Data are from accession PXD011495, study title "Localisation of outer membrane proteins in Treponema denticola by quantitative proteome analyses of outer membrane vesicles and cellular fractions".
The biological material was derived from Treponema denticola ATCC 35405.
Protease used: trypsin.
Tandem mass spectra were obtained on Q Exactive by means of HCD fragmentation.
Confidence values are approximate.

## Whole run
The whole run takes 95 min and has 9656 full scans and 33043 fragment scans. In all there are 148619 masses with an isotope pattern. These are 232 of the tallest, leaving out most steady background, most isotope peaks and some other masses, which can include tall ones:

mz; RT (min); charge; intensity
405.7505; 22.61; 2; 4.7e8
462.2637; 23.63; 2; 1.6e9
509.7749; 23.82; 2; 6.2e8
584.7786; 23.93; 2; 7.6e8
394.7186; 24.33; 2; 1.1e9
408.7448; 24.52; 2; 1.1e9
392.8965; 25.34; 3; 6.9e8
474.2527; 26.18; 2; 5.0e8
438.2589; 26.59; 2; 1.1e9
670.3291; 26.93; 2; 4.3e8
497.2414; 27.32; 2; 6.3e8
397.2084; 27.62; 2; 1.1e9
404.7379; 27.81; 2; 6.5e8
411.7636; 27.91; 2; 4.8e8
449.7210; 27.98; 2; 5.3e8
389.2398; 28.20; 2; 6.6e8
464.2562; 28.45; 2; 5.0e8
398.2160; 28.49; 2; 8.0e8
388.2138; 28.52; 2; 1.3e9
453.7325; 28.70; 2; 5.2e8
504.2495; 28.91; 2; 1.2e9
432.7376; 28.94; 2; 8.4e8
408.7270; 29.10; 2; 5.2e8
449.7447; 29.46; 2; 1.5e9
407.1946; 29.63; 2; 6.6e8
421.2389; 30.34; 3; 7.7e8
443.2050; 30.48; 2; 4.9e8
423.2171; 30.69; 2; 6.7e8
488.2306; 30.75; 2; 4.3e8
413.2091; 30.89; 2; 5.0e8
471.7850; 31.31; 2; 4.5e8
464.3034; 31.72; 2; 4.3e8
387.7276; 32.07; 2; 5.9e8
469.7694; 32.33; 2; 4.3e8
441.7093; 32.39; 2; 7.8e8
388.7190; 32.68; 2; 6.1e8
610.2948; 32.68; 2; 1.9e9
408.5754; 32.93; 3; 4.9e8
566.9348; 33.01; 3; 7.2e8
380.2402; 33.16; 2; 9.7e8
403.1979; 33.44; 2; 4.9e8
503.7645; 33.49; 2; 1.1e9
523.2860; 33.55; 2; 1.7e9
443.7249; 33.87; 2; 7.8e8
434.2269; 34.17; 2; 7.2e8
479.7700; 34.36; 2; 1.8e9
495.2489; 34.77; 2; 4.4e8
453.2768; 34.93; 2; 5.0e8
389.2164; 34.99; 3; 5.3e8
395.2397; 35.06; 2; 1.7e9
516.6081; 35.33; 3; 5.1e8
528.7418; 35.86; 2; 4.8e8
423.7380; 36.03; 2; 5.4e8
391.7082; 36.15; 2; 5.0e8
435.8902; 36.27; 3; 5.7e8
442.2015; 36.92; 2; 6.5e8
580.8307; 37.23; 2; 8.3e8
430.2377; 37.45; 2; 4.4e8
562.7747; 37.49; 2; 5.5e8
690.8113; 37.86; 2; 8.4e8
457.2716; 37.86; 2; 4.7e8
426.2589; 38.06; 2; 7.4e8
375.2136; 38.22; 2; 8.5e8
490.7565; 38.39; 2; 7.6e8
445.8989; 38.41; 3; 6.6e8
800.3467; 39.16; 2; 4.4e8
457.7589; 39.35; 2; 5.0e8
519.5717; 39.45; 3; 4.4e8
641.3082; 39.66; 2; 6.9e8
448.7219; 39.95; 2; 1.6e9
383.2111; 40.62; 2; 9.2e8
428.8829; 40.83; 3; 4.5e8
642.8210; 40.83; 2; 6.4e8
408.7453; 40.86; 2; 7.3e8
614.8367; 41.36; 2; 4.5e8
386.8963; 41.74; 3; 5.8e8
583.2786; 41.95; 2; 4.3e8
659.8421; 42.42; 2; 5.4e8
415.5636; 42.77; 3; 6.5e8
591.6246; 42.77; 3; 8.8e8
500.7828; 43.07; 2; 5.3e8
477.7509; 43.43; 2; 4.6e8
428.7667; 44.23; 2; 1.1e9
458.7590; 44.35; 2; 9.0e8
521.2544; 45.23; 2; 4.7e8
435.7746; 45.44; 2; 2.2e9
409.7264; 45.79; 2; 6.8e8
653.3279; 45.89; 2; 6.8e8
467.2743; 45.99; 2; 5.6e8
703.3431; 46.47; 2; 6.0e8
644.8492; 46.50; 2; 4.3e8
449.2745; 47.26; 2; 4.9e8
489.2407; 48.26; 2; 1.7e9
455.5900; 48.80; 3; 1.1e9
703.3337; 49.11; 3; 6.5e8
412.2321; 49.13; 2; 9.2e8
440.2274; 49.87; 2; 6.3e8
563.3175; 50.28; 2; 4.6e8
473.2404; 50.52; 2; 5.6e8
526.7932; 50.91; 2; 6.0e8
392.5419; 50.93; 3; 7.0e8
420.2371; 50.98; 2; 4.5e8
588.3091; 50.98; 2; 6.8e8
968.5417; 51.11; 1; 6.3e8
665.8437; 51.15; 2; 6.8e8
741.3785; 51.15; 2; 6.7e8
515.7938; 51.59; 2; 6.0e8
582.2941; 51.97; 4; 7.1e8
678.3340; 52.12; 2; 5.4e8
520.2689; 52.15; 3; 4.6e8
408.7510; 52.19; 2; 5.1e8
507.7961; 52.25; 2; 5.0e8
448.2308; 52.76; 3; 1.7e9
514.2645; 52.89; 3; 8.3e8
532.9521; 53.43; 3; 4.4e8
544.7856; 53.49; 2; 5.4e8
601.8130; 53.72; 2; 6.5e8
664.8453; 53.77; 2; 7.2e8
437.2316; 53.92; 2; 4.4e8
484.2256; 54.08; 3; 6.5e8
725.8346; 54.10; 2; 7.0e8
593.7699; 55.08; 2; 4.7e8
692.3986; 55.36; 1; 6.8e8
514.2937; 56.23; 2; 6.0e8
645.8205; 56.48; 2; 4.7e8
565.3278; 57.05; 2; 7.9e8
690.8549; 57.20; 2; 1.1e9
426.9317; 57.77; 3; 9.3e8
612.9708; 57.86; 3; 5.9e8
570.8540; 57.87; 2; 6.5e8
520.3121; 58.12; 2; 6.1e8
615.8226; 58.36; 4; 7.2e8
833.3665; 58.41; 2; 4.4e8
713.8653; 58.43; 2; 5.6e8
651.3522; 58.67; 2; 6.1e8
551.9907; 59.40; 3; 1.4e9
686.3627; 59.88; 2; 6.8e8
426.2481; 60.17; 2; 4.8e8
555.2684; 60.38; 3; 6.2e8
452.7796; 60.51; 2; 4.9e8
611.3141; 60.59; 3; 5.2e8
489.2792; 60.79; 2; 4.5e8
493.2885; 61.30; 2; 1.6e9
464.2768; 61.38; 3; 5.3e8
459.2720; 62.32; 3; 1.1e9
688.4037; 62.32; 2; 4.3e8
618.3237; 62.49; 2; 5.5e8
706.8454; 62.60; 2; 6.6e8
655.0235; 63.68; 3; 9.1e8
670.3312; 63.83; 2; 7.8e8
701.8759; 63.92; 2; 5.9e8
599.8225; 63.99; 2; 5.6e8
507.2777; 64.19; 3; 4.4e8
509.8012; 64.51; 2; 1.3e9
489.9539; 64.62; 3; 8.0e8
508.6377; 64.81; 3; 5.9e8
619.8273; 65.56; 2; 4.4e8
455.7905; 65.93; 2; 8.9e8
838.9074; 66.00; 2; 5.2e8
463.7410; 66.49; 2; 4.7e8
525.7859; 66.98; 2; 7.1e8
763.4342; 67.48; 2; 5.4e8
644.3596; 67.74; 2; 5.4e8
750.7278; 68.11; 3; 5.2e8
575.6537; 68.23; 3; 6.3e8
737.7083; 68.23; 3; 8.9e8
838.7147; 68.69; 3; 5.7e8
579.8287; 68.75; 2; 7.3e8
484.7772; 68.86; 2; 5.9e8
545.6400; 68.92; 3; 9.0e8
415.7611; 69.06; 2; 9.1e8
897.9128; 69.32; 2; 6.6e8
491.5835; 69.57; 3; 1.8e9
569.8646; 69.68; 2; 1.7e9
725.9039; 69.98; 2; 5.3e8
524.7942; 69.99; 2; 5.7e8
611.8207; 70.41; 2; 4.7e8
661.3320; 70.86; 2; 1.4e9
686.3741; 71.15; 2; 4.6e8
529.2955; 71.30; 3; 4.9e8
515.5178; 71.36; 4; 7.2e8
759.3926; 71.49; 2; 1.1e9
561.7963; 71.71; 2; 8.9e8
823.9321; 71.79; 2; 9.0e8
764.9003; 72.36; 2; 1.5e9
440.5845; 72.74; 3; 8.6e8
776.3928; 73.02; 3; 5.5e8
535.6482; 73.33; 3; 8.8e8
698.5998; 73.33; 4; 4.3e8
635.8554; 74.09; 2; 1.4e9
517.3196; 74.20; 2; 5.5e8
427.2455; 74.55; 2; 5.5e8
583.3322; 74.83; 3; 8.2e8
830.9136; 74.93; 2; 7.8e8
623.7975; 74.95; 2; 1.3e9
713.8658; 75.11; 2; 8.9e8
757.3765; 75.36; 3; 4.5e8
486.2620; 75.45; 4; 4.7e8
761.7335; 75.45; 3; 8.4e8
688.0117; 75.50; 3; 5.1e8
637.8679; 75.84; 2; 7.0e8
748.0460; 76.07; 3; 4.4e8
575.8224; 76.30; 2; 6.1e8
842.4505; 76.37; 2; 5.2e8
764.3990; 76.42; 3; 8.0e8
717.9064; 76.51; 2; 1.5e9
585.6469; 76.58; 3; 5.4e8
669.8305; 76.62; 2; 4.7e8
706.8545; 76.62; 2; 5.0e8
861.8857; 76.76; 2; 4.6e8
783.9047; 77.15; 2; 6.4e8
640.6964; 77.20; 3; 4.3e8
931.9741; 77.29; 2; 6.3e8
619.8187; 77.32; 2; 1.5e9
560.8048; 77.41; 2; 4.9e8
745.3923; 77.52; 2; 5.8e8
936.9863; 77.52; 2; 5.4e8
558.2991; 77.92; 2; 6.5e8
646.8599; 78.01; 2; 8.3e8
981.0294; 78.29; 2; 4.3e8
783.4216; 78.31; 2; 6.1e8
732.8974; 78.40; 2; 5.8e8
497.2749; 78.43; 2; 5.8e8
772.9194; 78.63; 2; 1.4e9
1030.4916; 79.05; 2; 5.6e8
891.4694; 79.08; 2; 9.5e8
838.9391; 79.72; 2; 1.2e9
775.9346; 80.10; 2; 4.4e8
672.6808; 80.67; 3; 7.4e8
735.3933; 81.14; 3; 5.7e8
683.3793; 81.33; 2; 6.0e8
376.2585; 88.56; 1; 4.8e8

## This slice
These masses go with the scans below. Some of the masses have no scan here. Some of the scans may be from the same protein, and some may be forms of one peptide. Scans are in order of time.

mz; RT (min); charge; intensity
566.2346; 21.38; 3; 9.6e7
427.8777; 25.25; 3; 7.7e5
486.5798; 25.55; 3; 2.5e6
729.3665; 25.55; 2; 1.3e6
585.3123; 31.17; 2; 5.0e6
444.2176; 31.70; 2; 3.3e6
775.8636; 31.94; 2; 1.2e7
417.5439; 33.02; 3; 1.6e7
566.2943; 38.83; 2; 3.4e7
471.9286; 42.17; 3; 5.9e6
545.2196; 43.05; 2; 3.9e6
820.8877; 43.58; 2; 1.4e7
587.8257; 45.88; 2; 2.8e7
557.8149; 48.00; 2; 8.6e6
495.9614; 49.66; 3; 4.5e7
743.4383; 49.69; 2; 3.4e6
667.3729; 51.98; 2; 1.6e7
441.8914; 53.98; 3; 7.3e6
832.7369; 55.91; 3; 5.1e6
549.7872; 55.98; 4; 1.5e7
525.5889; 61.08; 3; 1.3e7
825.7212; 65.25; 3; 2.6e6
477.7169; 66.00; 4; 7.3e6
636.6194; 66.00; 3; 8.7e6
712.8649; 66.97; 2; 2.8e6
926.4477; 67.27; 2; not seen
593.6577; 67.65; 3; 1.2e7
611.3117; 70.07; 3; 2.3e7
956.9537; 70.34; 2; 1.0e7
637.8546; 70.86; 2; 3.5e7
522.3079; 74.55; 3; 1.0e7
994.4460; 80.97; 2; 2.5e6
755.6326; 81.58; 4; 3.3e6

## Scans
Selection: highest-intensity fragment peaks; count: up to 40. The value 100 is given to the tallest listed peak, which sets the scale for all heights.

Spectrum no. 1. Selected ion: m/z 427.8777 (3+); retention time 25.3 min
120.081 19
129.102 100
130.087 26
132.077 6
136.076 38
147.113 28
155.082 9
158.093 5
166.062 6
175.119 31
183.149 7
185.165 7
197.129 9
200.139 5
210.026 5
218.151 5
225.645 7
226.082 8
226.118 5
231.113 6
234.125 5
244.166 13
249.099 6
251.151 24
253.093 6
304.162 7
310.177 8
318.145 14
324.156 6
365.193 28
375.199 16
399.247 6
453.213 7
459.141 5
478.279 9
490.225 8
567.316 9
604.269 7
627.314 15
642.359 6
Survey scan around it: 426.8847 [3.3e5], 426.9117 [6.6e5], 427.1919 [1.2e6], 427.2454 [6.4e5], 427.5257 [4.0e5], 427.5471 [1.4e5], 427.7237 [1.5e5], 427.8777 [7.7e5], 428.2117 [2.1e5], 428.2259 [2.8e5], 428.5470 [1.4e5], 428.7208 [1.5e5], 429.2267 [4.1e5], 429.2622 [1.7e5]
Candidate: IHNIAENDAER [99%]
Protein: Oligopeptide/dipeptide ABC transporter, ATP-binding protein (TDE_0397, Q73QP6)
Fragment annotation: 175.119: y1+; 304.162: y2+; 375.199: y3+; 490.225: y4+; 604.269: y5+; 251.151: b2+; 365.193: b3+; 478.279: b4+; 158.093: y1-NH3+

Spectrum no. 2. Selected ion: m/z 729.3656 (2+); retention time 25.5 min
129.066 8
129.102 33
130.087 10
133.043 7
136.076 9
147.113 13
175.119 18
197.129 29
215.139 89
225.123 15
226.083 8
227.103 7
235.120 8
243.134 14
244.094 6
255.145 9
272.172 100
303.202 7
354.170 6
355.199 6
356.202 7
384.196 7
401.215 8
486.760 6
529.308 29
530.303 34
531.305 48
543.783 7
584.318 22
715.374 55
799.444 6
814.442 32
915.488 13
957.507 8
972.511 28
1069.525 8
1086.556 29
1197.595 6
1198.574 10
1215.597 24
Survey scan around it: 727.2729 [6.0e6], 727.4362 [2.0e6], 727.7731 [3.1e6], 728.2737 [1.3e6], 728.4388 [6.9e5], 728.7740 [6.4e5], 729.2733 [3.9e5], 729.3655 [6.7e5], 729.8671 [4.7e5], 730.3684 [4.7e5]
Candidate: EIENGTVGEKEPR [99%]
Protein: Pyrrolo-quinoline quinone repeat domain-containing protein (TDE_2698, Q73J78)
Fragment annotation: 175.119: y1+; 272.172: y2+; 401.215: y3+; 529.308: y4+; 715.374: y6+; 814.442: y7+; 915.488: y8+; 972.511: y9+; 486.760: y9++; 1086.556: y10+; 543.783: y10++; 1215.597: y11+; 243.134: b2+; 255.145: y2-NH3+; 1069.525: y10-NH3+; 1197.595: y11-H2O+; 1198.574: y11-NH3+; 225.123: b2-H2O+; 354.170: b3-H2O+; 215.139: a2+; 226.083: int(EN-H2O); 227.103: int(EP); 244.094: int(EN); 355.199: int(KEP)

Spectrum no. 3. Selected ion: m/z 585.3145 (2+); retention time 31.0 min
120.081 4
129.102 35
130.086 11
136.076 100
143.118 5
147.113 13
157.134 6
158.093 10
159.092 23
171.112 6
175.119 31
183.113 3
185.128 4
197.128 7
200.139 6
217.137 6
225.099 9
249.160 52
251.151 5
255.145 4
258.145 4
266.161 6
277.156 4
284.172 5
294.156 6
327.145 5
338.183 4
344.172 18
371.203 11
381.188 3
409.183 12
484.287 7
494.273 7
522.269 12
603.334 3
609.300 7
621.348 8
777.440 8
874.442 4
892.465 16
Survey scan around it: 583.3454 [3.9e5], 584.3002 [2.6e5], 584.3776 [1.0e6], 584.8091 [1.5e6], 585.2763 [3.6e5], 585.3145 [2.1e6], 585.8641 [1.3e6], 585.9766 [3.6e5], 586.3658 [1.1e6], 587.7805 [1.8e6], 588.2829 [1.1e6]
Candidate: YIDGVHLSHK as its M+1 isotope [99%]
Protein: Conserved domain protein (TDE_2566, Q73JZ9)
Fragment annotation: 147.113: y1+; 284.172: y2+; 371.203: y3+; 484.287: y4+; 621.348: y5+; 777.440: y7+; 892.465: y8+; 277.156: b2+; 129.102: y1-H2O+; 130.086: y1-NH3+; 266.161: y2-H2O+; 603.334: y5-H2O+; 494.273: y9-H2O++; 249.160: a2+; 225.099: int(SH); 251.151: int(HL); 294.156: int(GVH); 338.183: int(HLS); 409.183: int(DGVH); 136.076: Imm-Y

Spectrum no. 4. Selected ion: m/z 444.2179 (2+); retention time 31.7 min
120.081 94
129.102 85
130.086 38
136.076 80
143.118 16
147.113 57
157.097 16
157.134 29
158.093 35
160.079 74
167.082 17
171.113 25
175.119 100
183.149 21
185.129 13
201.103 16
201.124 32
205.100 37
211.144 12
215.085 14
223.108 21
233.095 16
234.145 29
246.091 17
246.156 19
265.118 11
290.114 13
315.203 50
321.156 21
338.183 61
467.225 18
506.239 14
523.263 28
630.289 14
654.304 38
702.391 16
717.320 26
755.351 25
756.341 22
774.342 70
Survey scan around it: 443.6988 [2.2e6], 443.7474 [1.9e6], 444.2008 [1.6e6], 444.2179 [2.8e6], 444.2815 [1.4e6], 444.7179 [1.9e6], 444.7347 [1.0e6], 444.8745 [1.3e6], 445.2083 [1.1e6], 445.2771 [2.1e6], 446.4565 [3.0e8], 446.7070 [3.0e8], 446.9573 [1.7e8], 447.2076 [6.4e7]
Candidate: LGSYEYR [99%]
Protein: Pyrrolo-quinoline quinone repeat domain-containing protein (TDE_2698, Q73J78)
Fragment annotation: 175.119: y1+; 338.183: y2+; 467.225: y3+; 630.289: y4+; 717.320: y5+; 774.342: y6+; 171.113: b2+; 158.093: y1-NH3+; 321.156: y2-NH3+; 143.118: a2+; 136.076: Imm-Y

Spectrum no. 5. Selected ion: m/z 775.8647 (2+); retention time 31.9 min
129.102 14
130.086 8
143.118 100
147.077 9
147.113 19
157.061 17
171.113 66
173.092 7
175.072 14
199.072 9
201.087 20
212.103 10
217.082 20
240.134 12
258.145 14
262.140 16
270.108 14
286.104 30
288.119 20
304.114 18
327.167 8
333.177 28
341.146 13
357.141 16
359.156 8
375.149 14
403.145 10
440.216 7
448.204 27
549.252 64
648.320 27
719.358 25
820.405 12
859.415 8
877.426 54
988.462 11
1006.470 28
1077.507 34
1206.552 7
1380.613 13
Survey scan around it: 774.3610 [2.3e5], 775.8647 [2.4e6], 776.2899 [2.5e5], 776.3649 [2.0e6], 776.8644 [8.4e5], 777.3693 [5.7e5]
Candidate: AVSSEAEGTAVTDADK [99%]
Protein: Conserved domain protein (TDE_2566, Q73JZ9)
Fragment annotation: 147.113: y1+; 262.140: y2+; 333.177: y3+; 448.204: y4+; 549.252: y5+; 648.320: y6+; 719.358: y7+; 820.405: y8+; 877.426: y9+; 1006.470: y10+; 1077.507: y11+; 1206.552: y12+; 1380.613: y14+; 171.113: b2+; 258.145: b3+; 129.102: y1-H2O+; 130.086: y1-NH3+; 859.415: y9-H2O+; 988.462: y10-H2O+; 240.134: b3-H2O+; 327.167: b4-H2O+; 143.118: a2+; 147.077: int(SS-CO); 157.061: int(SS-H2O); 173.092: int(TA); 175.072: int(SS); 199.072: int(SE-H2O); 201.087: int(EA); 217.082: int(SE); 270.108: int(SEA-H2O); 286.104: int(SSE-H2O); 288.119: int(SEA); 304.114: int(SSE); 359.156: int(AEGT); 375.149: int(SSEA); 403.145: int(TDAD)

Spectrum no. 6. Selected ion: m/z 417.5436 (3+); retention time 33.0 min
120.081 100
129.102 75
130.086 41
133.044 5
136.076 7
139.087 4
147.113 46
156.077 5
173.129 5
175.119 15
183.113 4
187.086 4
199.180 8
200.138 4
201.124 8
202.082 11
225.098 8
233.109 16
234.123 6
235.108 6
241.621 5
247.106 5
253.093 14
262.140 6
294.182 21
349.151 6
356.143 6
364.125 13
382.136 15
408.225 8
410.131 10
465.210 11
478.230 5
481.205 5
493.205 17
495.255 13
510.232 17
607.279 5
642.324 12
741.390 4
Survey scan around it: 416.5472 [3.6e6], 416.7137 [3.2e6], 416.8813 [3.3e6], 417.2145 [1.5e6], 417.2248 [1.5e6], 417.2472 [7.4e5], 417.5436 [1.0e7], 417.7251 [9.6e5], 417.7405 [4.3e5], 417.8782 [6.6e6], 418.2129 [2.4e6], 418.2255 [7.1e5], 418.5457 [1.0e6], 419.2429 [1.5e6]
Candidate: KEDHVFSNFK [99%]
Protein: Sigma factor regulatory protein, putative (TDE_1123, Q73NM9)
Fragment annotation: 147.113: y1+; 294.182: y2+; 408.225: y3+; 495.255: y4+; 642.324: y5+; 741.390: y6+; 510.232: b4+; 129.102: y1-H2O+; 130.086: y1-NH3+; 478.230: y4-NH3+; 356.143: b3-NH3+; 493.205: b4-NH3+; 247.106: b4-NH3++; 202.082: int(SN); 225.098: int(DH-CO); 235.108: int(FS); 253.093: int(DH); 349.151: int(FSN); 364.125: int(EDH-H2O); 382.136: int(EDH); 481.205: int(EDHV); 120.081: Imm-F

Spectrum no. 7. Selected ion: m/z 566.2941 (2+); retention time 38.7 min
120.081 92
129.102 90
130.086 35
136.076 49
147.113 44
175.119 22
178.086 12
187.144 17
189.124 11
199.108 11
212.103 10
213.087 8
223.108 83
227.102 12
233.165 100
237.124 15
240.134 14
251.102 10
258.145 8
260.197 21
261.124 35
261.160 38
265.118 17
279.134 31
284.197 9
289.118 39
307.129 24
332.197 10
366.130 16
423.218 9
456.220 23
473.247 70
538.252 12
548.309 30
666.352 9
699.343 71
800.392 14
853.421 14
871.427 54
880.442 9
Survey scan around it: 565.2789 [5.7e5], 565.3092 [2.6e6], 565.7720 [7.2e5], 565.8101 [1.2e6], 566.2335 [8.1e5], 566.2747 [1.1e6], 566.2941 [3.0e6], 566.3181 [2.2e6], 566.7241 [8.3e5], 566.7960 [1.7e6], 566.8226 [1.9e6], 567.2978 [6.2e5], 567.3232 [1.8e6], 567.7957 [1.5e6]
Candidate: FIATPEPNSR [90%]
Protein: Conserved domain protein (TDE_2566, Q73JZ9)
Fragment annotation: 175.119: y1+; 473.247: y4+; 699.343: y6+; 800.392: y7+; 871.427: y8+; 261.160: b2+; 332.197: b3+; 456.220: y4-NH3+; 233.165: a2+; 199.108: int(TP); 212.103: int(PN); 227.102: int(PE); 120.081: Imm-F

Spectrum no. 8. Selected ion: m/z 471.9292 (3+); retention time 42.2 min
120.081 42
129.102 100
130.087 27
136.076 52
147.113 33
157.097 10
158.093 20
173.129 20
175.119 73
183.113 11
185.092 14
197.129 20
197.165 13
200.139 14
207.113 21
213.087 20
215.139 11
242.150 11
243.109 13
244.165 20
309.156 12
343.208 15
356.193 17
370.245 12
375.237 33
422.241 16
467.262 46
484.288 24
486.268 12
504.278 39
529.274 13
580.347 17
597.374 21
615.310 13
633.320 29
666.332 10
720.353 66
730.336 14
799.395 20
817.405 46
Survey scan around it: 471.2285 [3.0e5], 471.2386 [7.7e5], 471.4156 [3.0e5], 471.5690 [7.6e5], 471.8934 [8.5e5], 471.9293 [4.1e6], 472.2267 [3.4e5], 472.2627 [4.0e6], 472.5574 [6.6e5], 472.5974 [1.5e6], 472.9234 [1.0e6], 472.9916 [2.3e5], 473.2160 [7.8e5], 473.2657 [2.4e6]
Candidate: KLQNLPSEESLR [99%]
Protein: Sigma factor regulatory protein, putative (TDE_1123, Q73NM9)
Fragment annotation: 175.119: y1+; 375.237: y3+; 504.278: y4+; 633.320: y5+; 720.353: y6+; 817.405: y7+; 370.245: b3+; 484.288: b4+; 597.374: b5+; 158.093: y1-NH3+; 486.268: y4-H2O+; 615.310: y5-H2O+; 799.395: y7-H2O+; 467.262: b4-NH3+; 580.347: b5-NH3+; 157.097: int(PS-CO); 185.092: int(PS); 242.150: int(LQ); 243.109: int(QN); 356.193: int(LQN)

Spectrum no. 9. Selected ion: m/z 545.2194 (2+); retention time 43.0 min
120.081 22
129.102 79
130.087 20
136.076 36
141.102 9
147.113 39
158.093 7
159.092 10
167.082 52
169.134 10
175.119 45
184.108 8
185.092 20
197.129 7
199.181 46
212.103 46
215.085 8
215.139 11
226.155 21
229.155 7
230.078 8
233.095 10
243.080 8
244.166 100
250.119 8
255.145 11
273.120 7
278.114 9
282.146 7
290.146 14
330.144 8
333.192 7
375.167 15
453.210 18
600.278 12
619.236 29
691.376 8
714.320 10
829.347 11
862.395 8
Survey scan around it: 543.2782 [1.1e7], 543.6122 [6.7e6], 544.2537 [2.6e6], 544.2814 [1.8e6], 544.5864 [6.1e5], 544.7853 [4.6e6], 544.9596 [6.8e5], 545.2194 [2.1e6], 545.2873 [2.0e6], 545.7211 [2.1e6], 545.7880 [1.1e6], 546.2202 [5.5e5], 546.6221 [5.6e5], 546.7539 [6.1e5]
Candidate: EMDNFYDR [98%]
Protein: Spermidine N1-acetyltransferase, putative (TDE_0263, Q73R29)
Fragment annotation: 175.119: y1+; 290.146: y2+; 453.210: y3+; 600.278: y4+; 714.320: y5+; 829.347: y6+; 158.093: y1-NH3+; 273.120: y2-NH3+; 243.080: b2-H2O+; 233.095: a2+; 120.081: Imm-F; 136.076: Imm-Y

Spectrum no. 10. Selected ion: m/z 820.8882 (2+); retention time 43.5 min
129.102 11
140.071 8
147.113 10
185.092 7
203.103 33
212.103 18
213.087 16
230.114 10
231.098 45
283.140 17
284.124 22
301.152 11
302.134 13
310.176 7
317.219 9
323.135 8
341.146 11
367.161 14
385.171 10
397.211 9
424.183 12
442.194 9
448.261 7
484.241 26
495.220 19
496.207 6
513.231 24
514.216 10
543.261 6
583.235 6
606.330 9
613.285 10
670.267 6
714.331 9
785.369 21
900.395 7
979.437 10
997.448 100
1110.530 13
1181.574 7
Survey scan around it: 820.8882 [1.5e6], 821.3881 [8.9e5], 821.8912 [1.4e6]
Candidate: TEAGTAIPDATESSYK [99%]
Protein: Conserved domain protein (TDE_2566, Q73JZ9)
Fragment annotation: 147.113: y1+; 310.176: y2+; 397.211: y3+; 484.241: y4+; 613.285: y5+; 714.331: y6+; 785.369: y7+; 900.395: y8+; 997.448: y9+; 1110.530: y10+; 1181.574: y11+; 231.098: b2+; 302.134: b3+; 129.102: y1-H2O+; 979.437: y9-H2O+; 213.087: b2-H2O+; 284.124: b3-H2O+; 341.146: b4-H2O+; 442.194: b5-H2O+; 513.231: b6-H2O+; 203.103: a2+; 212.103: int(AGT-H2O); 230.114: int(AGT); 301.152: int(AGTA); 385.171: int(PDAT); 514.216: int(PDATE)

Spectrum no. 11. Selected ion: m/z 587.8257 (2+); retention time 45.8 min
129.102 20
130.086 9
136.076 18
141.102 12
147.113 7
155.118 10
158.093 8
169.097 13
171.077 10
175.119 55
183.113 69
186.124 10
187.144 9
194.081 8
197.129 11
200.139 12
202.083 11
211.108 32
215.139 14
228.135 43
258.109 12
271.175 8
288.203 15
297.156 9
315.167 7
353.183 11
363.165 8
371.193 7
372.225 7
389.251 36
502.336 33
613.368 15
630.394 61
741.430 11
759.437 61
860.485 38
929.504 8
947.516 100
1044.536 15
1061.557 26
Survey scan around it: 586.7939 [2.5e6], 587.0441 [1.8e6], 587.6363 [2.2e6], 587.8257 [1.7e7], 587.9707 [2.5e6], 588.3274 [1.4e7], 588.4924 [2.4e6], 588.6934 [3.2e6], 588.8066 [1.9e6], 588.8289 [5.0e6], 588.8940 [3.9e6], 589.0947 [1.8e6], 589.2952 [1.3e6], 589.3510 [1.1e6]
Candidate: LNSTEQLTLR [99%]
Protein: Conserved domain protein (TDE_2566, Q73JZ9)
Fragment annotation: 175.119: y1+; 288.203: y2+; 389.251: y3+; 502.336: y4+; 630.394: y5+; 759.437: y6+; 860.485: y7+; 947.516: y8+; 1061.557: y9+; 228.135: b2+; 315.167: b3+; 158.093: y1-NH3+; 271.175: y2-NH3+; 372.225: y3-NH3+; 613.368: y5-NH3+; 741.430: y6-H2O+; 929.504: y8-H2O+; 1044.536: y9-NH3+; 211.108: b2-NH3+; 297.156: b3-H2O+; 200.139: a2+; 187.144: int(LT-CO); 197.129: int(LT-H2O); 202.083: int(NS); 215.139: int(LT); 258.109: int(EQ); 353.183: int(EQL-H2O); 371.193: int(EQL)

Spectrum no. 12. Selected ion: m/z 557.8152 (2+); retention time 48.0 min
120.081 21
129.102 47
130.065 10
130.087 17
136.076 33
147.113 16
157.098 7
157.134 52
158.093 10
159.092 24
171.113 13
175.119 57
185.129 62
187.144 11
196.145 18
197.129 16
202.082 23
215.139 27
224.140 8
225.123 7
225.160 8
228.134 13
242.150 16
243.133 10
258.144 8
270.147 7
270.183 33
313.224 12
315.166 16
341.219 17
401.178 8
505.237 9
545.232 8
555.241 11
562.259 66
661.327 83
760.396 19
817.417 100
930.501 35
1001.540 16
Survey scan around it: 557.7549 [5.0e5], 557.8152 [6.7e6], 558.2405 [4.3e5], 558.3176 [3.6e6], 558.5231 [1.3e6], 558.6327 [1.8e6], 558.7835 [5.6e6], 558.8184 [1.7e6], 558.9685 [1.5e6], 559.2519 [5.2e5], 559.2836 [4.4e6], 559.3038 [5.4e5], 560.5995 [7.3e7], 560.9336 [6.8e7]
Candidate: IAIGVVGSNER [99%]
Protein: Spermidine N1-acetyltransferase, putative (TDE_0263, Q73R29)
Fragment annotation: 175.119: y1+; 505.237: y4+; 562.259: y5+; 661.327: y6+; 760.396: y7+; 817.417: y8+; 930.501: y9+; 1001.540: y10+; 185.129: b2+; 158.093: y1-NH3+; 401.178: y3-NH3+; 545.232: y5-NH3+; 157.134: a2+; 129.102: int(GV-CO); 157.098: int(GV); 171.113: int(IG); 202.082: int(SN); 242.150: int(AIG); 270.183: int(IGV); 341.219: int(AIGV)

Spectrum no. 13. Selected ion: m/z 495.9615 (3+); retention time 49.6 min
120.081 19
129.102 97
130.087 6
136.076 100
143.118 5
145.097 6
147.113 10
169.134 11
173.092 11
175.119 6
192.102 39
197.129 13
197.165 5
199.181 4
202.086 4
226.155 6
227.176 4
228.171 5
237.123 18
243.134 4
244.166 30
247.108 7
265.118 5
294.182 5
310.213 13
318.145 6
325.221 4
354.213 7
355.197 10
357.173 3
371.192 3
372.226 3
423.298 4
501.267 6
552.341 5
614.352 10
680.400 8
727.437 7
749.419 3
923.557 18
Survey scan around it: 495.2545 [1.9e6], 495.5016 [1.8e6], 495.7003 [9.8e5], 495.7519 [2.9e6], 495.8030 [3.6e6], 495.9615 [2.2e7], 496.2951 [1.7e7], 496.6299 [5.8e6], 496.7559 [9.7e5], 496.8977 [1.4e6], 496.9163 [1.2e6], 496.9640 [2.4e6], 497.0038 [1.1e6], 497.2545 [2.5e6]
Candidate: YTAVKPVILEQPK [99%]
Protein: Conserved domain protein (TDE_2566, Q73JZ9)
Fragment annotation: 147.113: y1+; 244.166: y2+; 372.226: y3+; 501.267: y4+; 614.352: y5+; 727.437: y6+; 923.557: y8+; 265.118: b2+; 129.102: y1-H2O+; 130.087: y1-NH3+; 226.155: y2-H2O+; 354.213: y3-H2O+; 355.197: y3-NH3+; 247.108: b2-H2O+; 318.145: b3-H2O+; 237.123: a2+; 145.097: int(TA-CO); 169.134: int(PV-CO); 173.092: int(TA); 197.129: int(PV); 199.181: int(IL-CO); 227.176: int(IL); 228.171: int(VK); 243.134: int(LE); 310.213: int(PVI); 371.192: int(LEQ); 423.298: int(PVIL); 552.341: int(PVILE); 680.400: int(PVILEQ); 136.076: Imm-Y

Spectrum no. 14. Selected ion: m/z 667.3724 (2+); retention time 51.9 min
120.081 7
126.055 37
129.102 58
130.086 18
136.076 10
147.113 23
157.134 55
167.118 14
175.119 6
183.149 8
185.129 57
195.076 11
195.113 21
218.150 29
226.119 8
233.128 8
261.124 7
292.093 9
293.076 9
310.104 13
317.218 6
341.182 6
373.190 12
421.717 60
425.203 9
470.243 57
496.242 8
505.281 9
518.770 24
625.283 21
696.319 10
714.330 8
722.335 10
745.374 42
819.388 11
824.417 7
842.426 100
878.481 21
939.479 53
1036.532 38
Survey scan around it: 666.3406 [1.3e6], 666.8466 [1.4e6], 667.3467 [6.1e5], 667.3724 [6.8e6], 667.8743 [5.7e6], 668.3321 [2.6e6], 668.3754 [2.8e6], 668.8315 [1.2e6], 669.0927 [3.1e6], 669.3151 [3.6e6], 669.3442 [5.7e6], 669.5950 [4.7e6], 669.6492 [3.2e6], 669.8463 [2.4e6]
Candidate: AIIPPPPTEAEAK [99%]
Protein: Peroxiredoxin (TDE_0011, Q73RS4)
Fragment annotation: 147.113: y1+; 218.150: y2+; 745.374: y7+; 373.190: y7++; 842.426: y8+; 421.717: y8++; 939.479: y9+; 470.243: y9++; 1036.532: y10+; 518.770: y10++; 185.129: b2+; 129.102: y1-H2O+; 130.086: y1-NH3+; 824.417: y8-H2O+; 167.118: b2-H2O+; 157.134: a2+; 195.113: int(PP); 425.203: int(PPTE); 496.242: int(PPTEA); 625.283: int(PPTEAE)

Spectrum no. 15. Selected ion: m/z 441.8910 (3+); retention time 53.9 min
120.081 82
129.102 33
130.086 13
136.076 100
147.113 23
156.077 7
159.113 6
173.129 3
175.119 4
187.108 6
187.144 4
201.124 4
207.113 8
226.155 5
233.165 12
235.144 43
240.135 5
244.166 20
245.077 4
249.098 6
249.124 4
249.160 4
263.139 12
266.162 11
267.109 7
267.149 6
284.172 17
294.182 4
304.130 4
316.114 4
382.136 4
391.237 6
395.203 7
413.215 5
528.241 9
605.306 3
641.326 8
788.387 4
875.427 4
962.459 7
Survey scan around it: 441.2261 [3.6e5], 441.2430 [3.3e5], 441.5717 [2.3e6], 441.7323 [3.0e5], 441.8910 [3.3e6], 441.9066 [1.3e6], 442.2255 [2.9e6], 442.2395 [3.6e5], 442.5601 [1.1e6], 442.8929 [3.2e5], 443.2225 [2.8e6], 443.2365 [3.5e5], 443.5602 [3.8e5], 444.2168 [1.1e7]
Candidate: VYVSSFLDEHK [99%]
Protein: Ribosome-binding factor A (rbfA, Q73NP7)
Fragment annotation: 147.113: y1+; 284.172: y2+; 413.215: y3+; 207.113: y3++; 528.241: y4+; 641.326: y5+; 875.427: y7+; 962.459: y8+; 263.139: b2+; 129.102: y1-H2O+; 130.086: y1-NH3+; 266.162: y2-H2O+; 395.203: y3-H2O+; 235.144: a2+; 159.113: int(VS-CO); 187.108: int(VS); 245.077: int(DE); 249.098: int(EH-H2O); 267.109: int(EH); 382.136: int(DEH); 120.081: Imm-F; 136.076: Imm-Y

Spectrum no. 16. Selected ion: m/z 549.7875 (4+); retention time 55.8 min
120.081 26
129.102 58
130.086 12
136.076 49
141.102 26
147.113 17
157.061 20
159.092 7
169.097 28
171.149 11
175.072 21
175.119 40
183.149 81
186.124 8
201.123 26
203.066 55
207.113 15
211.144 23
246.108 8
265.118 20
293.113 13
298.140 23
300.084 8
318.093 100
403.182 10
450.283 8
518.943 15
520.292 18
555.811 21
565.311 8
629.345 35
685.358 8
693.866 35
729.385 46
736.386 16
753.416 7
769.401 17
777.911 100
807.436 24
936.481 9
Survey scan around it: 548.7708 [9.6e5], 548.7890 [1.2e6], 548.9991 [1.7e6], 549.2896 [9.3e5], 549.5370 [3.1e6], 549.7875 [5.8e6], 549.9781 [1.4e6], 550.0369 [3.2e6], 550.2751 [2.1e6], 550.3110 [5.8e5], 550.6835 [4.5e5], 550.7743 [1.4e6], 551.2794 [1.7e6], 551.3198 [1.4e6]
Candidate: SDDIPLPAEFAGTKPNPNRR as its M+1 isotope [99%]
Protein: Conserved domain protein (TDE_2566, Q73JZ9)
Fragment annotation: 175.119: y1+; 753.416: y6+; 520.292: y9++; 555.811: y10++; 629.345: y11++; 693.866: y12++; 729.385: y13++; 777.911: y14++; 518.943: y14+++; 203.066: b2+; 318.093: b3+; 736.386: y6-NH3+; 685.358: y12-NH3++; 769.401: y14-NH3++; 300.084: b3-H2O+; 175.072: a2+; 141.102: int(PA-CO); 169.097: int(PA); 183.149: int(IP-CO); 211.144: int(IP); 298.140: int(PAE); 120.081: Imm-F

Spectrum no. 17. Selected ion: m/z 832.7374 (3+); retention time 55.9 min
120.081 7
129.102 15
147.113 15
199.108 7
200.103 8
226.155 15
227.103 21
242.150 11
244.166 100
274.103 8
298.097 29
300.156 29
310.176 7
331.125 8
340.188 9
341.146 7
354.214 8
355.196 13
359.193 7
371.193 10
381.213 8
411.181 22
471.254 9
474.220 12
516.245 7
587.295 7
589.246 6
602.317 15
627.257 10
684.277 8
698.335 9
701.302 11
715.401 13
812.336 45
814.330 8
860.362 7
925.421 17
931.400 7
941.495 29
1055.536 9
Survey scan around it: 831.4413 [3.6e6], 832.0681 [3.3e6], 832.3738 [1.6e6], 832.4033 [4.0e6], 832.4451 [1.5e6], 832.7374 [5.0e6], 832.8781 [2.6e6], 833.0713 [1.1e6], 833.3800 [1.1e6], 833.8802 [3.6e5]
Candidate: C[+57.0215]HITDGQIQSDALNPEITEQPK as its M+2 isotope [99%]
Protein: Conserved domain protein (TDE_2566, Q73JZ9)
Fragment annotation: 147.113: y1+; 244.166: y2+; 602.317: y5+; 715.401: y6+; 941.495: y8+; 471.254: y8++; 1055.536: y9+; 298.097: b2+; 411.181: b3+; 627.257: b5+; 684.277: b6+; 812.336: b7+; 925.421: b8+; 129.102: y1-H2O+; 226.155: y2-H2O+; 354.214: y3-H2O+; 355.196: y3-NH3+; 199.108: int(PE-CO); 227.103: int(PE); 242.150: int(QI); 274.103: int(TDG); 300.156: int(DAL); 331.125: int(QSD); 340.188: int(PEI); 341.146: int(NPE); 698.335: int(PEITEQ)

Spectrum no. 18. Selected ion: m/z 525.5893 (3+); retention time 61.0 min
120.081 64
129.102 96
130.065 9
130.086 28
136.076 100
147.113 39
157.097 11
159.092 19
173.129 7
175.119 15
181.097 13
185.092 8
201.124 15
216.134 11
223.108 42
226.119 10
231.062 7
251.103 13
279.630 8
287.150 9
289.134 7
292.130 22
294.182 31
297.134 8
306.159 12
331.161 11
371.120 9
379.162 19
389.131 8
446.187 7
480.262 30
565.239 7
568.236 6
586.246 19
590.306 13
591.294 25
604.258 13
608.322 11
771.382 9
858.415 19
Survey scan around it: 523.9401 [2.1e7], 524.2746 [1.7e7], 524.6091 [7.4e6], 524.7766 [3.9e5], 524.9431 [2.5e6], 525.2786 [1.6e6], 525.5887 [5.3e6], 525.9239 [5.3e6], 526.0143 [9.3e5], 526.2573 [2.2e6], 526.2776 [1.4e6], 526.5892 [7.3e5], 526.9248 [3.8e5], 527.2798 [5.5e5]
Candidate: SKDDGTLSYQWFK [99%]
Protein: Conserved domain protein (TDE_2566, Q73JZ9)
Fragment annotation: 147.113: y1+; 294.182: y2+; 480.262: y3+; 608.322: y4+; 771.382: y5+; 858.415: y6+; 216.134: b2+; 331.161: b3+; 446.187: b4+; 604.258: b6+; 129.102: y1-H2O+; 130.086: y1-NH3+; 590.306: y4-H2O+; 591.294: y4-NH3+; 586.246: b6-H2O+; 173.129: int(LS-CO); 201.124: int(LS); 223.108: int(SY-CO); 231.062: int(DD); 251.103: int(SY); 292.130: int(YQ); 379.162: int(SYQ); 389.131: int(DDGT); 565.239: int(SYQW); 120.081: Imm-F; 136.076: Imm-Y; 159.092: Imm-W

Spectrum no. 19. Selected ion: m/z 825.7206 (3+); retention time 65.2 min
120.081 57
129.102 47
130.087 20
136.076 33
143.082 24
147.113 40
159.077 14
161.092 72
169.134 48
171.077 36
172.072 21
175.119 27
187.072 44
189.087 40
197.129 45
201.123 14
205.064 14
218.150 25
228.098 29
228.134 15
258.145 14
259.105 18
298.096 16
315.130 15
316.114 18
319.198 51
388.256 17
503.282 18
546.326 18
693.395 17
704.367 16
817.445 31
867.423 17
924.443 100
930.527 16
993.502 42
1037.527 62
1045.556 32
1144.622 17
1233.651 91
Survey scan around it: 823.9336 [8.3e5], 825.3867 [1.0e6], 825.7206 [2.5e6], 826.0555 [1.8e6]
Candidate: TSGNFSSGVHC[+57.0215]YAIGNEFNITAK as its M+1 isotope [90%]
Protein: Pyrrolo-quinoline quinone repeat domain-containing protein (TDE_2698, Q73J78)
Fragment annotation: 147.113: y1+; 218.150: y2+; 319.198: y3+; 546.326: y5+; 693.395: y6+; 993.502: y9+; 189.087: b2+; 129.102: y1-H2O+; 130.087: y1-NH3+; 201.123: y2-NH3+; 171.077: b2-H2O+; 228.098: b3-H2O+; 161.092: a2+; 259.105: int(SGN); 120.081: Imm-F; 136.076: Imm-Y

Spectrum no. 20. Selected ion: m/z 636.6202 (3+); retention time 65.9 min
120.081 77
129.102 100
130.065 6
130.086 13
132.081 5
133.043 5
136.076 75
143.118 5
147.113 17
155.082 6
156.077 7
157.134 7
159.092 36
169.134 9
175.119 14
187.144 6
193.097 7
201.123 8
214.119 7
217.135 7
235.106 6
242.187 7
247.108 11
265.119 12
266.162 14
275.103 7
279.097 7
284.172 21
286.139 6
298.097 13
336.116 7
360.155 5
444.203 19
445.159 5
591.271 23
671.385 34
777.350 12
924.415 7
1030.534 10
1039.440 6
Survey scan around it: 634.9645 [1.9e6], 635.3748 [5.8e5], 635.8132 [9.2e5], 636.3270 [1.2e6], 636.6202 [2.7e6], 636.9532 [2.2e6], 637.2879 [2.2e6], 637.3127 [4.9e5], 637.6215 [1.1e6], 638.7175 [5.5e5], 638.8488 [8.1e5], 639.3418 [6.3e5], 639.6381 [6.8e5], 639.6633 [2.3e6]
Candidate: LKEYDGYDFWFC[+57.0215]HK [99%]
Protein: Peroxiredoxin (TDE_0011, Q73RS4)
Fragment annotation: 147.113: y1+; 284.172: y2+; 444.203: y3+; 591.271: y4+; 777.350: y5+; 924.415: y6+; 1039.440: y7+; 242.187: b2+; 129.102: y1-H2O+; 130.086: y1-NH3+; 266.162: y2-H2O+; 279.097: int(YD); 298.097: int(C[+57.0215]H); 120.081: Imm-F; 133.043: Imm-C(cam); 136.076: Imm-Y; 159.092: Imm-W

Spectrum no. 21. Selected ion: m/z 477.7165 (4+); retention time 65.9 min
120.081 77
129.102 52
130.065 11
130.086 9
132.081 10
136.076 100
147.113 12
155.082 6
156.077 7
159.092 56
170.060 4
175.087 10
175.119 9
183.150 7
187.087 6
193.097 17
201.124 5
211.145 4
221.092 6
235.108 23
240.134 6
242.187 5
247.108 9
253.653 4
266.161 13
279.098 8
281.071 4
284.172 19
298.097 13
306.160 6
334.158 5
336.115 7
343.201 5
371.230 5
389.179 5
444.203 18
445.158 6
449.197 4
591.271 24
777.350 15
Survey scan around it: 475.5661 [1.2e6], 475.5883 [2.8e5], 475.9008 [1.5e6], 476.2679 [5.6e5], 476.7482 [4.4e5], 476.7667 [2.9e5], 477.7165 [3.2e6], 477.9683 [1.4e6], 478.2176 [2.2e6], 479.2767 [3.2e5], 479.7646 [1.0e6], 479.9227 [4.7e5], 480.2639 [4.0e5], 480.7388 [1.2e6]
The same neutral mass as scan 20, in a different charge state and at about the same time. Recurring here: scan 20's b2+, y1+, y2+, y3+, y4+ and y5+.
Candidate: LKEYDGYDFWFC[+57.0215]HK [99%]
Protein: Peroxiredoxin (TDE_0011, Q73RS4)
Fragment annotation: 147.113: y1+; 284.172: y2+; 444.203: y3+; 591.271: y4+; 777.350: y5+; 389.179: y5++; 242.187: b2+; 371.230: b3+; 129.102: y1-H2O+; 130.086: y1-NH3+; 266.161: y2-H2O+; 193.097: int(GY-CO); 221.092: int(GY); 279.098: int(YD); 298.097: int(C[+57.0215]H); 306.160: int(FW-CO); 334.158: int(FW); 120.081: Imm-F; 136.076: Imm-Y; 159.092: Imm-W

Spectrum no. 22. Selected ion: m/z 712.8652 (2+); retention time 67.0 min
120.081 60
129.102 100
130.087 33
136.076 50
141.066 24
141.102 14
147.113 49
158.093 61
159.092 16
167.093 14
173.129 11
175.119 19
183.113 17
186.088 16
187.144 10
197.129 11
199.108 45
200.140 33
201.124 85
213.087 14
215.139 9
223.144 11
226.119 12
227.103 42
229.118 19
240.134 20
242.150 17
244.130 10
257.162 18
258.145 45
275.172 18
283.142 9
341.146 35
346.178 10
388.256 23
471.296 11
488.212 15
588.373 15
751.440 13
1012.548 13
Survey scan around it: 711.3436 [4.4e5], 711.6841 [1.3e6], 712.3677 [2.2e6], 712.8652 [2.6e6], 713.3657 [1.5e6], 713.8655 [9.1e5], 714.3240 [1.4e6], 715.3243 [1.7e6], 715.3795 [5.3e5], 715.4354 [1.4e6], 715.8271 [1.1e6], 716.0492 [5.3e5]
Candidate: NAPENFYSIIQK as its M+1 isotope [99%]
Protein: Pyrrolo-quinoline quinone repeat domain-containing protein (TDE_2698, Q73J78)
Fragment annotation: 147.113: y1+; 275.172: y2+; 388.256: y3+; 588.373: y5+; 751.440: y6+; 1012.548: y8+; 186.088: b2+; 283.142: b3+; 129.102: y1-H2O+; 130.087: y1-NH3+; 257.162: y2-H2O+; 258.145: y2-NH3+; 158.093: a2+; 341.146: int(PEN); 488.212: int(PENF); 120.081: Imm-F; 136.076: Imm-Y

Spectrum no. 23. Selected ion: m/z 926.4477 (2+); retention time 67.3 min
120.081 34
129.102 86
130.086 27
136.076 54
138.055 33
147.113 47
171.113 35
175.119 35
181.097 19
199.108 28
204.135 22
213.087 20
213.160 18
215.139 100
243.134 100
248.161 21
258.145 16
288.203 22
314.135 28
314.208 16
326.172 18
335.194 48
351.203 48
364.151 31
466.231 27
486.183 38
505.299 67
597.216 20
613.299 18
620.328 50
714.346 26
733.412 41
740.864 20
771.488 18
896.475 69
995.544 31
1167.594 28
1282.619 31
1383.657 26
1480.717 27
Candidate: LEEPTDGDVYIDGLSTK [99%]
Protein: Oligopeptide/dipeptide ABC transporter, ATP-binding protein (TDE_0397, Q73QP6)
Fragment annotation: 147.113: y1+; 248.161: y2+; 335.194: y3+; 505.299: y5+; 620.328: y6+; 733.412: y7+; 896.475: y8+; 995.544: y9+; 1167.594: y11+; 1282.619: y12+; 1383.657: y13+; 1480.717: y14+; 740.864: y14++; 243.134: b2+; 129.102: y1-H2O+; 130.086: y1-NH3+; 215.139: a2+; 171.113: int(GL); 181.097: int(PT-H2O); 199.108: int(PT); 258.145: int(GLS); 314.135: int(PTD); 486.183: int(PTDGD); 136.076: Imm-Y

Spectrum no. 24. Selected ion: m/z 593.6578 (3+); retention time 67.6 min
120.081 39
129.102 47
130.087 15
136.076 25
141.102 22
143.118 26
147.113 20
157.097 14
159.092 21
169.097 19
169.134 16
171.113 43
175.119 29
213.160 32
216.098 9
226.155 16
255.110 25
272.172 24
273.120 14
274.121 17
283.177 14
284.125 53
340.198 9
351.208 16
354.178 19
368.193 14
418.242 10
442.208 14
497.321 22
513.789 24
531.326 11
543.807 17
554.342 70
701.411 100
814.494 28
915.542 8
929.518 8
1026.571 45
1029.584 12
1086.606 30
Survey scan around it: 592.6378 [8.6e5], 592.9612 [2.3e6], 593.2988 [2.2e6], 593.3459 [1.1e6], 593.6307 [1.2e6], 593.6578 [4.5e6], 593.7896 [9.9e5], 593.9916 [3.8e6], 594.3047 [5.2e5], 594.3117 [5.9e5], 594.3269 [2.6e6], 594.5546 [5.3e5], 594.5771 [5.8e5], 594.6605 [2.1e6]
Candidate: VALPADWPNNGLIKDR [90%]
Protein: Peroxiredoxin (TDE_0011, Q73RS4)
Fragment annotation: 175.119: y1+; 418.242: y3+; 531.326: y4+; 929.518: y8+; 1026.571: y9+; 513.789: y9++; 171.113: b2+; 273.120: y2-NH3+; 143.118: a2+; 284.125: int(PAD); 159.092: Imm-W

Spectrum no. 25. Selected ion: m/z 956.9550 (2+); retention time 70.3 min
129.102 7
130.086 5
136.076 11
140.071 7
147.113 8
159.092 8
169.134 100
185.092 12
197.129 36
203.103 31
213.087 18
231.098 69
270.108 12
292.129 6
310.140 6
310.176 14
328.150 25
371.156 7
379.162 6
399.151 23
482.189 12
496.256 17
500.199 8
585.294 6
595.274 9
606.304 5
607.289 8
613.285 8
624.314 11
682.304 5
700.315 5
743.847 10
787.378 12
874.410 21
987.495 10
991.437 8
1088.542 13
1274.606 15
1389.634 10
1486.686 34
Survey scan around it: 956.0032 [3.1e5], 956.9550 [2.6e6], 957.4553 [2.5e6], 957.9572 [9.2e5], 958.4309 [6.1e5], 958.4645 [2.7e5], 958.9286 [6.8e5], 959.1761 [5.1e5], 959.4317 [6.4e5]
Candidate: TEPVPDGETLSYQWYK [99%]
Protein: Conserved domain protein (TDE_2566, Q73JZ9)
Fragment annotation: 147.113: y1+; 310.176: y2+; 496.256: y3+; 624.314: y4+; 787.378: y5+; 874.410: y6+; 987.495: y7+; 1088.542: y8+; 1274.606: y10+; 1389.634: y11+; 1486.686: y12+; 743.847: y12++; 231.098: b2+; 328.150: b3+; 129.102: y1-H2O+; 130.086: y1-NH3+; 606.304: y4-H2O+; 607.289: y4-NH3+; 213.087: b2-H2O+; 310.140: b3-H2O+; 203.103: a2+; 169.134: int(PV-CO); 197.129: int(PV); 270.108: int(PDG); 292.129: int(YQ); 379.162: int(SYQ); 399.151: int(PDGE); 500.199: int(PDGET); 595.274: int(PVPDGE); 613.285: int(PDGETL); 136.076: Imm-Y; 159.092: Imm-W

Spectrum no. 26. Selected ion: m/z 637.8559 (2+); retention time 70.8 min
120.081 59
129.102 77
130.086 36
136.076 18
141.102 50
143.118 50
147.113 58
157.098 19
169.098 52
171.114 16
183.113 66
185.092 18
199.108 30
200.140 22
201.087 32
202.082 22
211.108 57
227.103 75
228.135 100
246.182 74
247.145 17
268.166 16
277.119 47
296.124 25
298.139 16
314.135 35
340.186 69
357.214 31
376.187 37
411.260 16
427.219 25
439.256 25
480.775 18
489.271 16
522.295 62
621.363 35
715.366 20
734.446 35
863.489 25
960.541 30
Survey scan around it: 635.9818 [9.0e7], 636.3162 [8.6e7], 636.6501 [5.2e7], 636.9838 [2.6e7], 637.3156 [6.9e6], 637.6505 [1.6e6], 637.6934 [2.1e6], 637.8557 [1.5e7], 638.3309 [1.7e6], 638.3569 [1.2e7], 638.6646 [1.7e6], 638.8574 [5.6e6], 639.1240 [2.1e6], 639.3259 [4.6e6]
Candidate: LNSPELVFEVK [99%]
Protein: Conserved domain protein (TDE_2566, Q73JZ9)
Fragment annotation: 147.113: y1+; 246.182: y2+; 522.295: y4+; 621.363: y5+; 734.446: y6+; 863.489: y7+; 960.541: y8+; 480.775: y8++; 228.135: b2+; 129.102: y1-H2O+; 130.086: y1-NH3+; 357.214: y3-H2O+; 211.108: b2-NH3+; 298.139: b3-NH3+; 200.140: a2+; 157.098: int(SP-CO); 185.092: int(SP); 199.108: int(PE-CO); 202.082: int(NS); 227.103: int(PE); 247.145: int(VF); 277.119: int(FE); 296.124: int(SPE-H2O); 314.135: int(SPE); 340.186: int(PEL); 376.187: int(VFE); 427.219: int(SPEL); 439.256: int(PELV); 489.271: int(ELVF); 715.366: int(PELVFE); 120.081: Imm-F

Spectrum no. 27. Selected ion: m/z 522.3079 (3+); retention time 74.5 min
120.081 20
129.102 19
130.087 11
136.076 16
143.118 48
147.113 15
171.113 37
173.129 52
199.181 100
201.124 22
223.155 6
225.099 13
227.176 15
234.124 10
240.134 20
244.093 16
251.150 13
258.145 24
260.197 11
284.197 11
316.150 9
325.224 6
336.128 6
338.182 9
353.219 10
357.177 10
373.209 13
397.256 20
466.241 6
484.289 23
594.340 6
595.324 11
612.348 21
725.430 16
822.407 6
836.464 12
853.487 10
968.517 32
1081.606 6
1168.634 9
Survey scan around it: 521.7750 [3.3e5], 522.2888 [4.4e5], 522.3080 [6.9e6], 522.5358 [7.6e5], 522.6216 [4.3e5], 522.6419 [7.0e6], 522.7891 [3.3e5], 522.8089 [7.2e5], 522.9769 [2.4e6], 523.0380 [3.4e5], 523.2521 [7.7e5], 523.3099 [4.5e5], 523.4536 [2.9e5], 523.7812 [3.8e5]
Candidate: LIGLSIDQIQSHLK [99%]
Protein: Peroxiredoxin (TDE_0011, Q73RS4)
Fragment annotation: 147.113: y1+; 260.197: y2+; 397.256: y3+; 484.289: y4+; 612.348: y5+; 725.430: y6+; 853.487: y7+; 968.517: y8+; 227.176: b2+; 284.197: b3+; 129.102: y1-H2O+; 130.087: y1-NH3+; 594.340: y5-H2O+; 595.324: y5-NH3+; 836.464: y7-NH3+; 199.181: a2+; 143.118: int(IG-CO); 171.113: int(IG); 173.129: int(LS-CO); 201.124: int(LS); 223.155: int(HL-CO); 225.099: int(SH); 240.134: int(GLS-H2O); 244.093: int(DQ); 251.150: int(HL); 258.145: int(GLS); 316.150: int(SID); 338.182: int(SHL); 357.177: int(IDQ); 466.241: int(IQSH)

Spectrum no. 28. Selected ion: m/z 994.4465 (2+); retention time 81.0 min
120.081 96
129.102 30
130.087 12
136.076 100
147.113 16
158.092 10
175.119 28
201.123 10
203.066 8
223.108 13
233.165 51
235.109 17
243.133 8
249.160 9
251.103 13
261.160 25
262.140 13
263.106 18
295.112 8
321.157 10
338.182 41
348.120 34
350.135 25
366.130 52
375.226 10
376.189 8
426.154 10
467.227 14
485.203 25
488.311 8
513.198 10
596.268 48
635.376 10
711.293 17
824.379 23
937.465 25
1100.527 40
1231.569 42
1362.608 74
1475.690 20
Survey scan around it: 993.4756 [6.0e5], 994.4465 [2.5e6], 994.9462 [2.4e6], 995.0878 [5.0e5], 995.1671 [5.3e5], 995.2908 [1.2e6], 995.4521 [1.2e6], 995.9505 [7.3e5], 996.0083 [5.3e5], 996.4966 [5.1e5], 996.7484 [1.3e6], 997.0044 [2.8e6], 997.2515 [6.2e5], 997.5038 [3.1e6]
Candidate: YSDFIMMYLLDEEYR [99%]
Protein: Spermidine N1-acetyltransferase, putative (TDE_0263, Q73R29)
Fragment annotation: 175.119: y1+; 338.182: y2+; 467.227: y3+; 596.268: y4+; 711.293: y5+; 824.379: y6+; 937.465: y7+; 1100.527: y8+; 1231.569: y9+; 1362.608: y10+; 1475.690: y11+; 251.103: b2+; 366.130: b3+; 513.198: b4+; 158.092: y1-NH3+; 321.157: y2-NH3+; 348.120: b3-H2O+; 223.108: a2+; 485.203: a4+; 203.066: int(SD); 233.165: int(FI-CO); 261.160: int(FI); 295.112: int(MY); 350.135: int(SDF); 376.189: int(DFI); 426.154: int(MMY); 120.081: Imm-F; 136.076: Imm-Y

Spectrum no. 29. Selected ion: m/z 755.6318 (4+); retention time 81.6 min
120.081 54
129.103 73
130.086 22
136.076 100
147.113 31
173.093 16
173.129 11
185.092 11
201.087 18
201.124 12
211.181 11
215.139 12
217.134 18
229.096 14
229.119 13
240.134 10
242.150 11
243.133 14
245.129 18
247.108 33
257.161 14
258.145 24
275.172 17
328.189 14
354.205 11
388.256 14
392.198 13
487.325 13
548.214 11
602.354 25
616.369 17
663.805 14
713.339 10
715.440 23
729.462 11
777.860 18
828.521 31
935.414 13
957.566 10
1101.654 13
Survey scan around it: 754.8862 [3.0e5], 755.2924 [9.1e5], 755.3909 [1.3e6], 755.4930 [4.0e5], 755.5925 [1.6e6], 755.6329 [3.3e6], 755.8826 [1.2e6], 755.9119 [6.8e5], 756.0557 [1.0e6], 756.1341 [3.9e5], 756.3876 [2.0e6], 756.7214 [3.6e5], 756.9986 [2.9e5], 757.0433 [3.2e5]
Candidate: DDKGKEDFPFFVEYATTAELLDVIQK as its M+1 isotope [90%]
Protein: Pyrrolo-quinoline quinone repeat domain-containing protein (TDE_2698, Q73J78)
Fragment annotation: 147.113: y1+; 275.172: y2+; 388.256: y3+; 487.325: y4+; 602.354: y5+; 715.440: y6+; 828.521: y7+; 957.566: y8+; 935.414: b8+; 663.805: b11++; 713.339: b12++; 777.860: b13++; 129.103: y1-H2O+; 130.086: y1-NH3+; 257.161: y2-H2O+; 258.145: y2-NH3+; 173.093: int(AT); 201.087: int(AE); 201.124: int(VE-CO); 215.139: int(EL-CO); 217.134: int(FP-CO); 229.119: int(VE); 242.150: int(IQ); 243.133: int(EL); 245.129: int(FP); 328.189: int(LDV); 392.198: int(FPF); 120.081: Imm-F; 136.076: Imm-Y

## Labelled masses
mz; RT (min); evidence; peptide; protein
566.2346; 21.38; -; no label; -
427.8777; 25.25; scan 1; IHNIAENDAER; Oligopeptide/dipeptide ABC transporter, ATP-binding protein (Q73QP6)
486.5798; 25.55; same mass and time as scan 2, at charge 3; EIENGTVGEKEPR; Pyrrolo-quinoline quinone repeat domain-containing protein (Q73J78)
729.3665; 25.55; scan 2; EIENGTVGEKEPR; Pyrrolo-quinoline quinone repeat domain-containing protein (Q73J78)
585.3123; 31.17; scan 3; YIDGVHLSHK as its M+1 isotope; Conserved domain protein (Q73JZ9)
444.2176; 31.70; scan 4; LGSYEYR; Pyrrolo-quinoline quinone repeat domain-containing protein (Q73J78)
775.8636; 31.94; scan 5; AVSSEAEGTAVTDADK; Conserved domain protein (Q73JZ9)
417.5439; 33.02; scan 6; KEDHVFSNFK; Sigma factor regulatory protein, putative (Q73NM9)
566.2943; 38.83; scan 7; FIATPEPNSR; Conserved domain protein (Q73JZ9)
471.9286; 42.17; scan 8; KLQNLPSEESLR; Sigma factor regulatory protein, putative (Q73NM9)
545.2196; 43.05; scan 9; EMDNFYDR; Spermidine N1-acetyltransferase, putative (Q73R29)
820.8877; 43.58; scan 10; TEAGTAIPDATESSYK; Conserved domain protein (Q73JZ9)
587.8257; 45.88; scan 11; LNSTEQLTLR; Conserved domain protein (Q73JZ9)
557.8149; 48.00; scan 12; IAIGVVGSNER; Spermidine N1-acetyltransferase, putative (Q73R29)
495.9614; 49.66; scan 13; YTAVKPVILEQPK; Conserved domain protein (Q73JZ9)
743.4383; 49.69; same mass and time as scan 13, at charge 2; YTAVKPVILEQPK; Conserved domain protein (Q73JZ9)
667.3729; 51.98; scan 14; AIIPPPPTEAEAK; TDE_0011
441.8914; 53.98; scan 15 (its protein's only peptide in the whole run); VYVSSFLDEHK; rbfA (rests on one peptide)
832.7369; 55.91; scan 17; C[+57.0215]HITDGQIQSDALNPEITEQPK as its M+2 isotope; Conserved domain protein (Q73JZ9)
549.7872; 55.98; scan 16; SDDIPLPAEFAGTKPNPNRR as its M+1 isotope; Conserved domain protein (Q73JZ9)
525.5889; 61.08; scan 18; SKDDGTLSYQWFK; Conserved domain protein (Q73JZ9)
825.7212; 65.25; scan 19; TSGNFSSGVHC[+57.0215]YAIGNEFNITAK as its M+1 isotope; Pyrrolo-quinoline quinone repeat domain-containing protein (Q73J78)
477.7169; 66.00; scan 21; LKEYDGYDFWFC[+57.0215]HK; TDE_0011
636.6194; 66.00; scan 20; LKEYDGYDFWFC[+57.0215]HK; TDE_0011
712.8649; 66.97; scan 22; NAPENFYSIIQK as its M+1 isotope; Pyrrolo-quinoline quinone repeat domain-containing protein (Q73J78)
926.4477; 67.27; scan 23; LEEPTDGDVYIDGLSTK; Oligopeptide/dipeptide ABC transporter, ATP-binding protein (Q73QP6)
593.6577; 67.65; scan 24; VALPADWPNNGLIKDR; TDE_0011
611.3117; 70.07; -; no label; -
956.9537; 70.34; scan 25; TEPVPDGETLSYQWYK; Conserved domain protein (Q73JZ9)
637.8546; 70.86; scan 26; LNSPELVFEVK; Conserved domain protein (Q73JZ9)
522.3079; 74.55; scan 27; LIGLSIDQIQSHLK; TDE_0011
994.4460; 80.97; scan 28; YSDFIMMYLLDEEYR; Spermidine N1-acetyltransferase, putative (Q73R29)
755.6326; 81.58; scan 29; DDKGKEDFPFFVEYATTAELLDVIQK as its M+1 isotope; Pyrrolo-quinoline quinone repeat domain-containing protein (Q73J78)

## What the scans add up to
- Scans 1 and 23: 2 peptides of Oligopeptide/dipeptide ABC transporter, ATP-binding protein (TDE_0397, Q73QP6). These scans cover residues 66-82 and 123-133 of its 325 residues.
- Scans 2, 4, 19, 22 and 29: 5 peptides of Pyrrolo-quinoline quinone repeat domain-containing protein (TDE_2698, Q73J78). These scans cover residues 270-292, 350-400 and 437-443 of its 547 residues.
- Scans 3, 5, 7, 10, 11, 13, 16, 17, 18, 25 and 26: 11 peptides of Conserved domain protein (TDE_2566, Q73JZ9). These scans cover residues 416-428, 434-460, 465-480, 516-537, 543-552, 557-585, 671-680, 748-757 and 881-900 of its 951 residues.
- Scans 6 and 8: 2 peptides of Sigma factor regulatory protein, putative (TDE_1123, Q73NM9). These scans cover residues 116-127 and 207-216 of its 561 residues.
- Scans 9, 12 and 28: 3 peptides of Spermidine N1-acetyltransferase, putative (TDE_0263, Q73R29). These scans cover residues 42-49, 122-132 and 158-172 of its 180 residues.
- Scans 14, 20, 21, 24 and 27: 4 peptides of Peroxiredoxin (TDE_0011, Q73RS4). These scans cover residues 65-78, 162-190 and 193-206 of its 208 residues.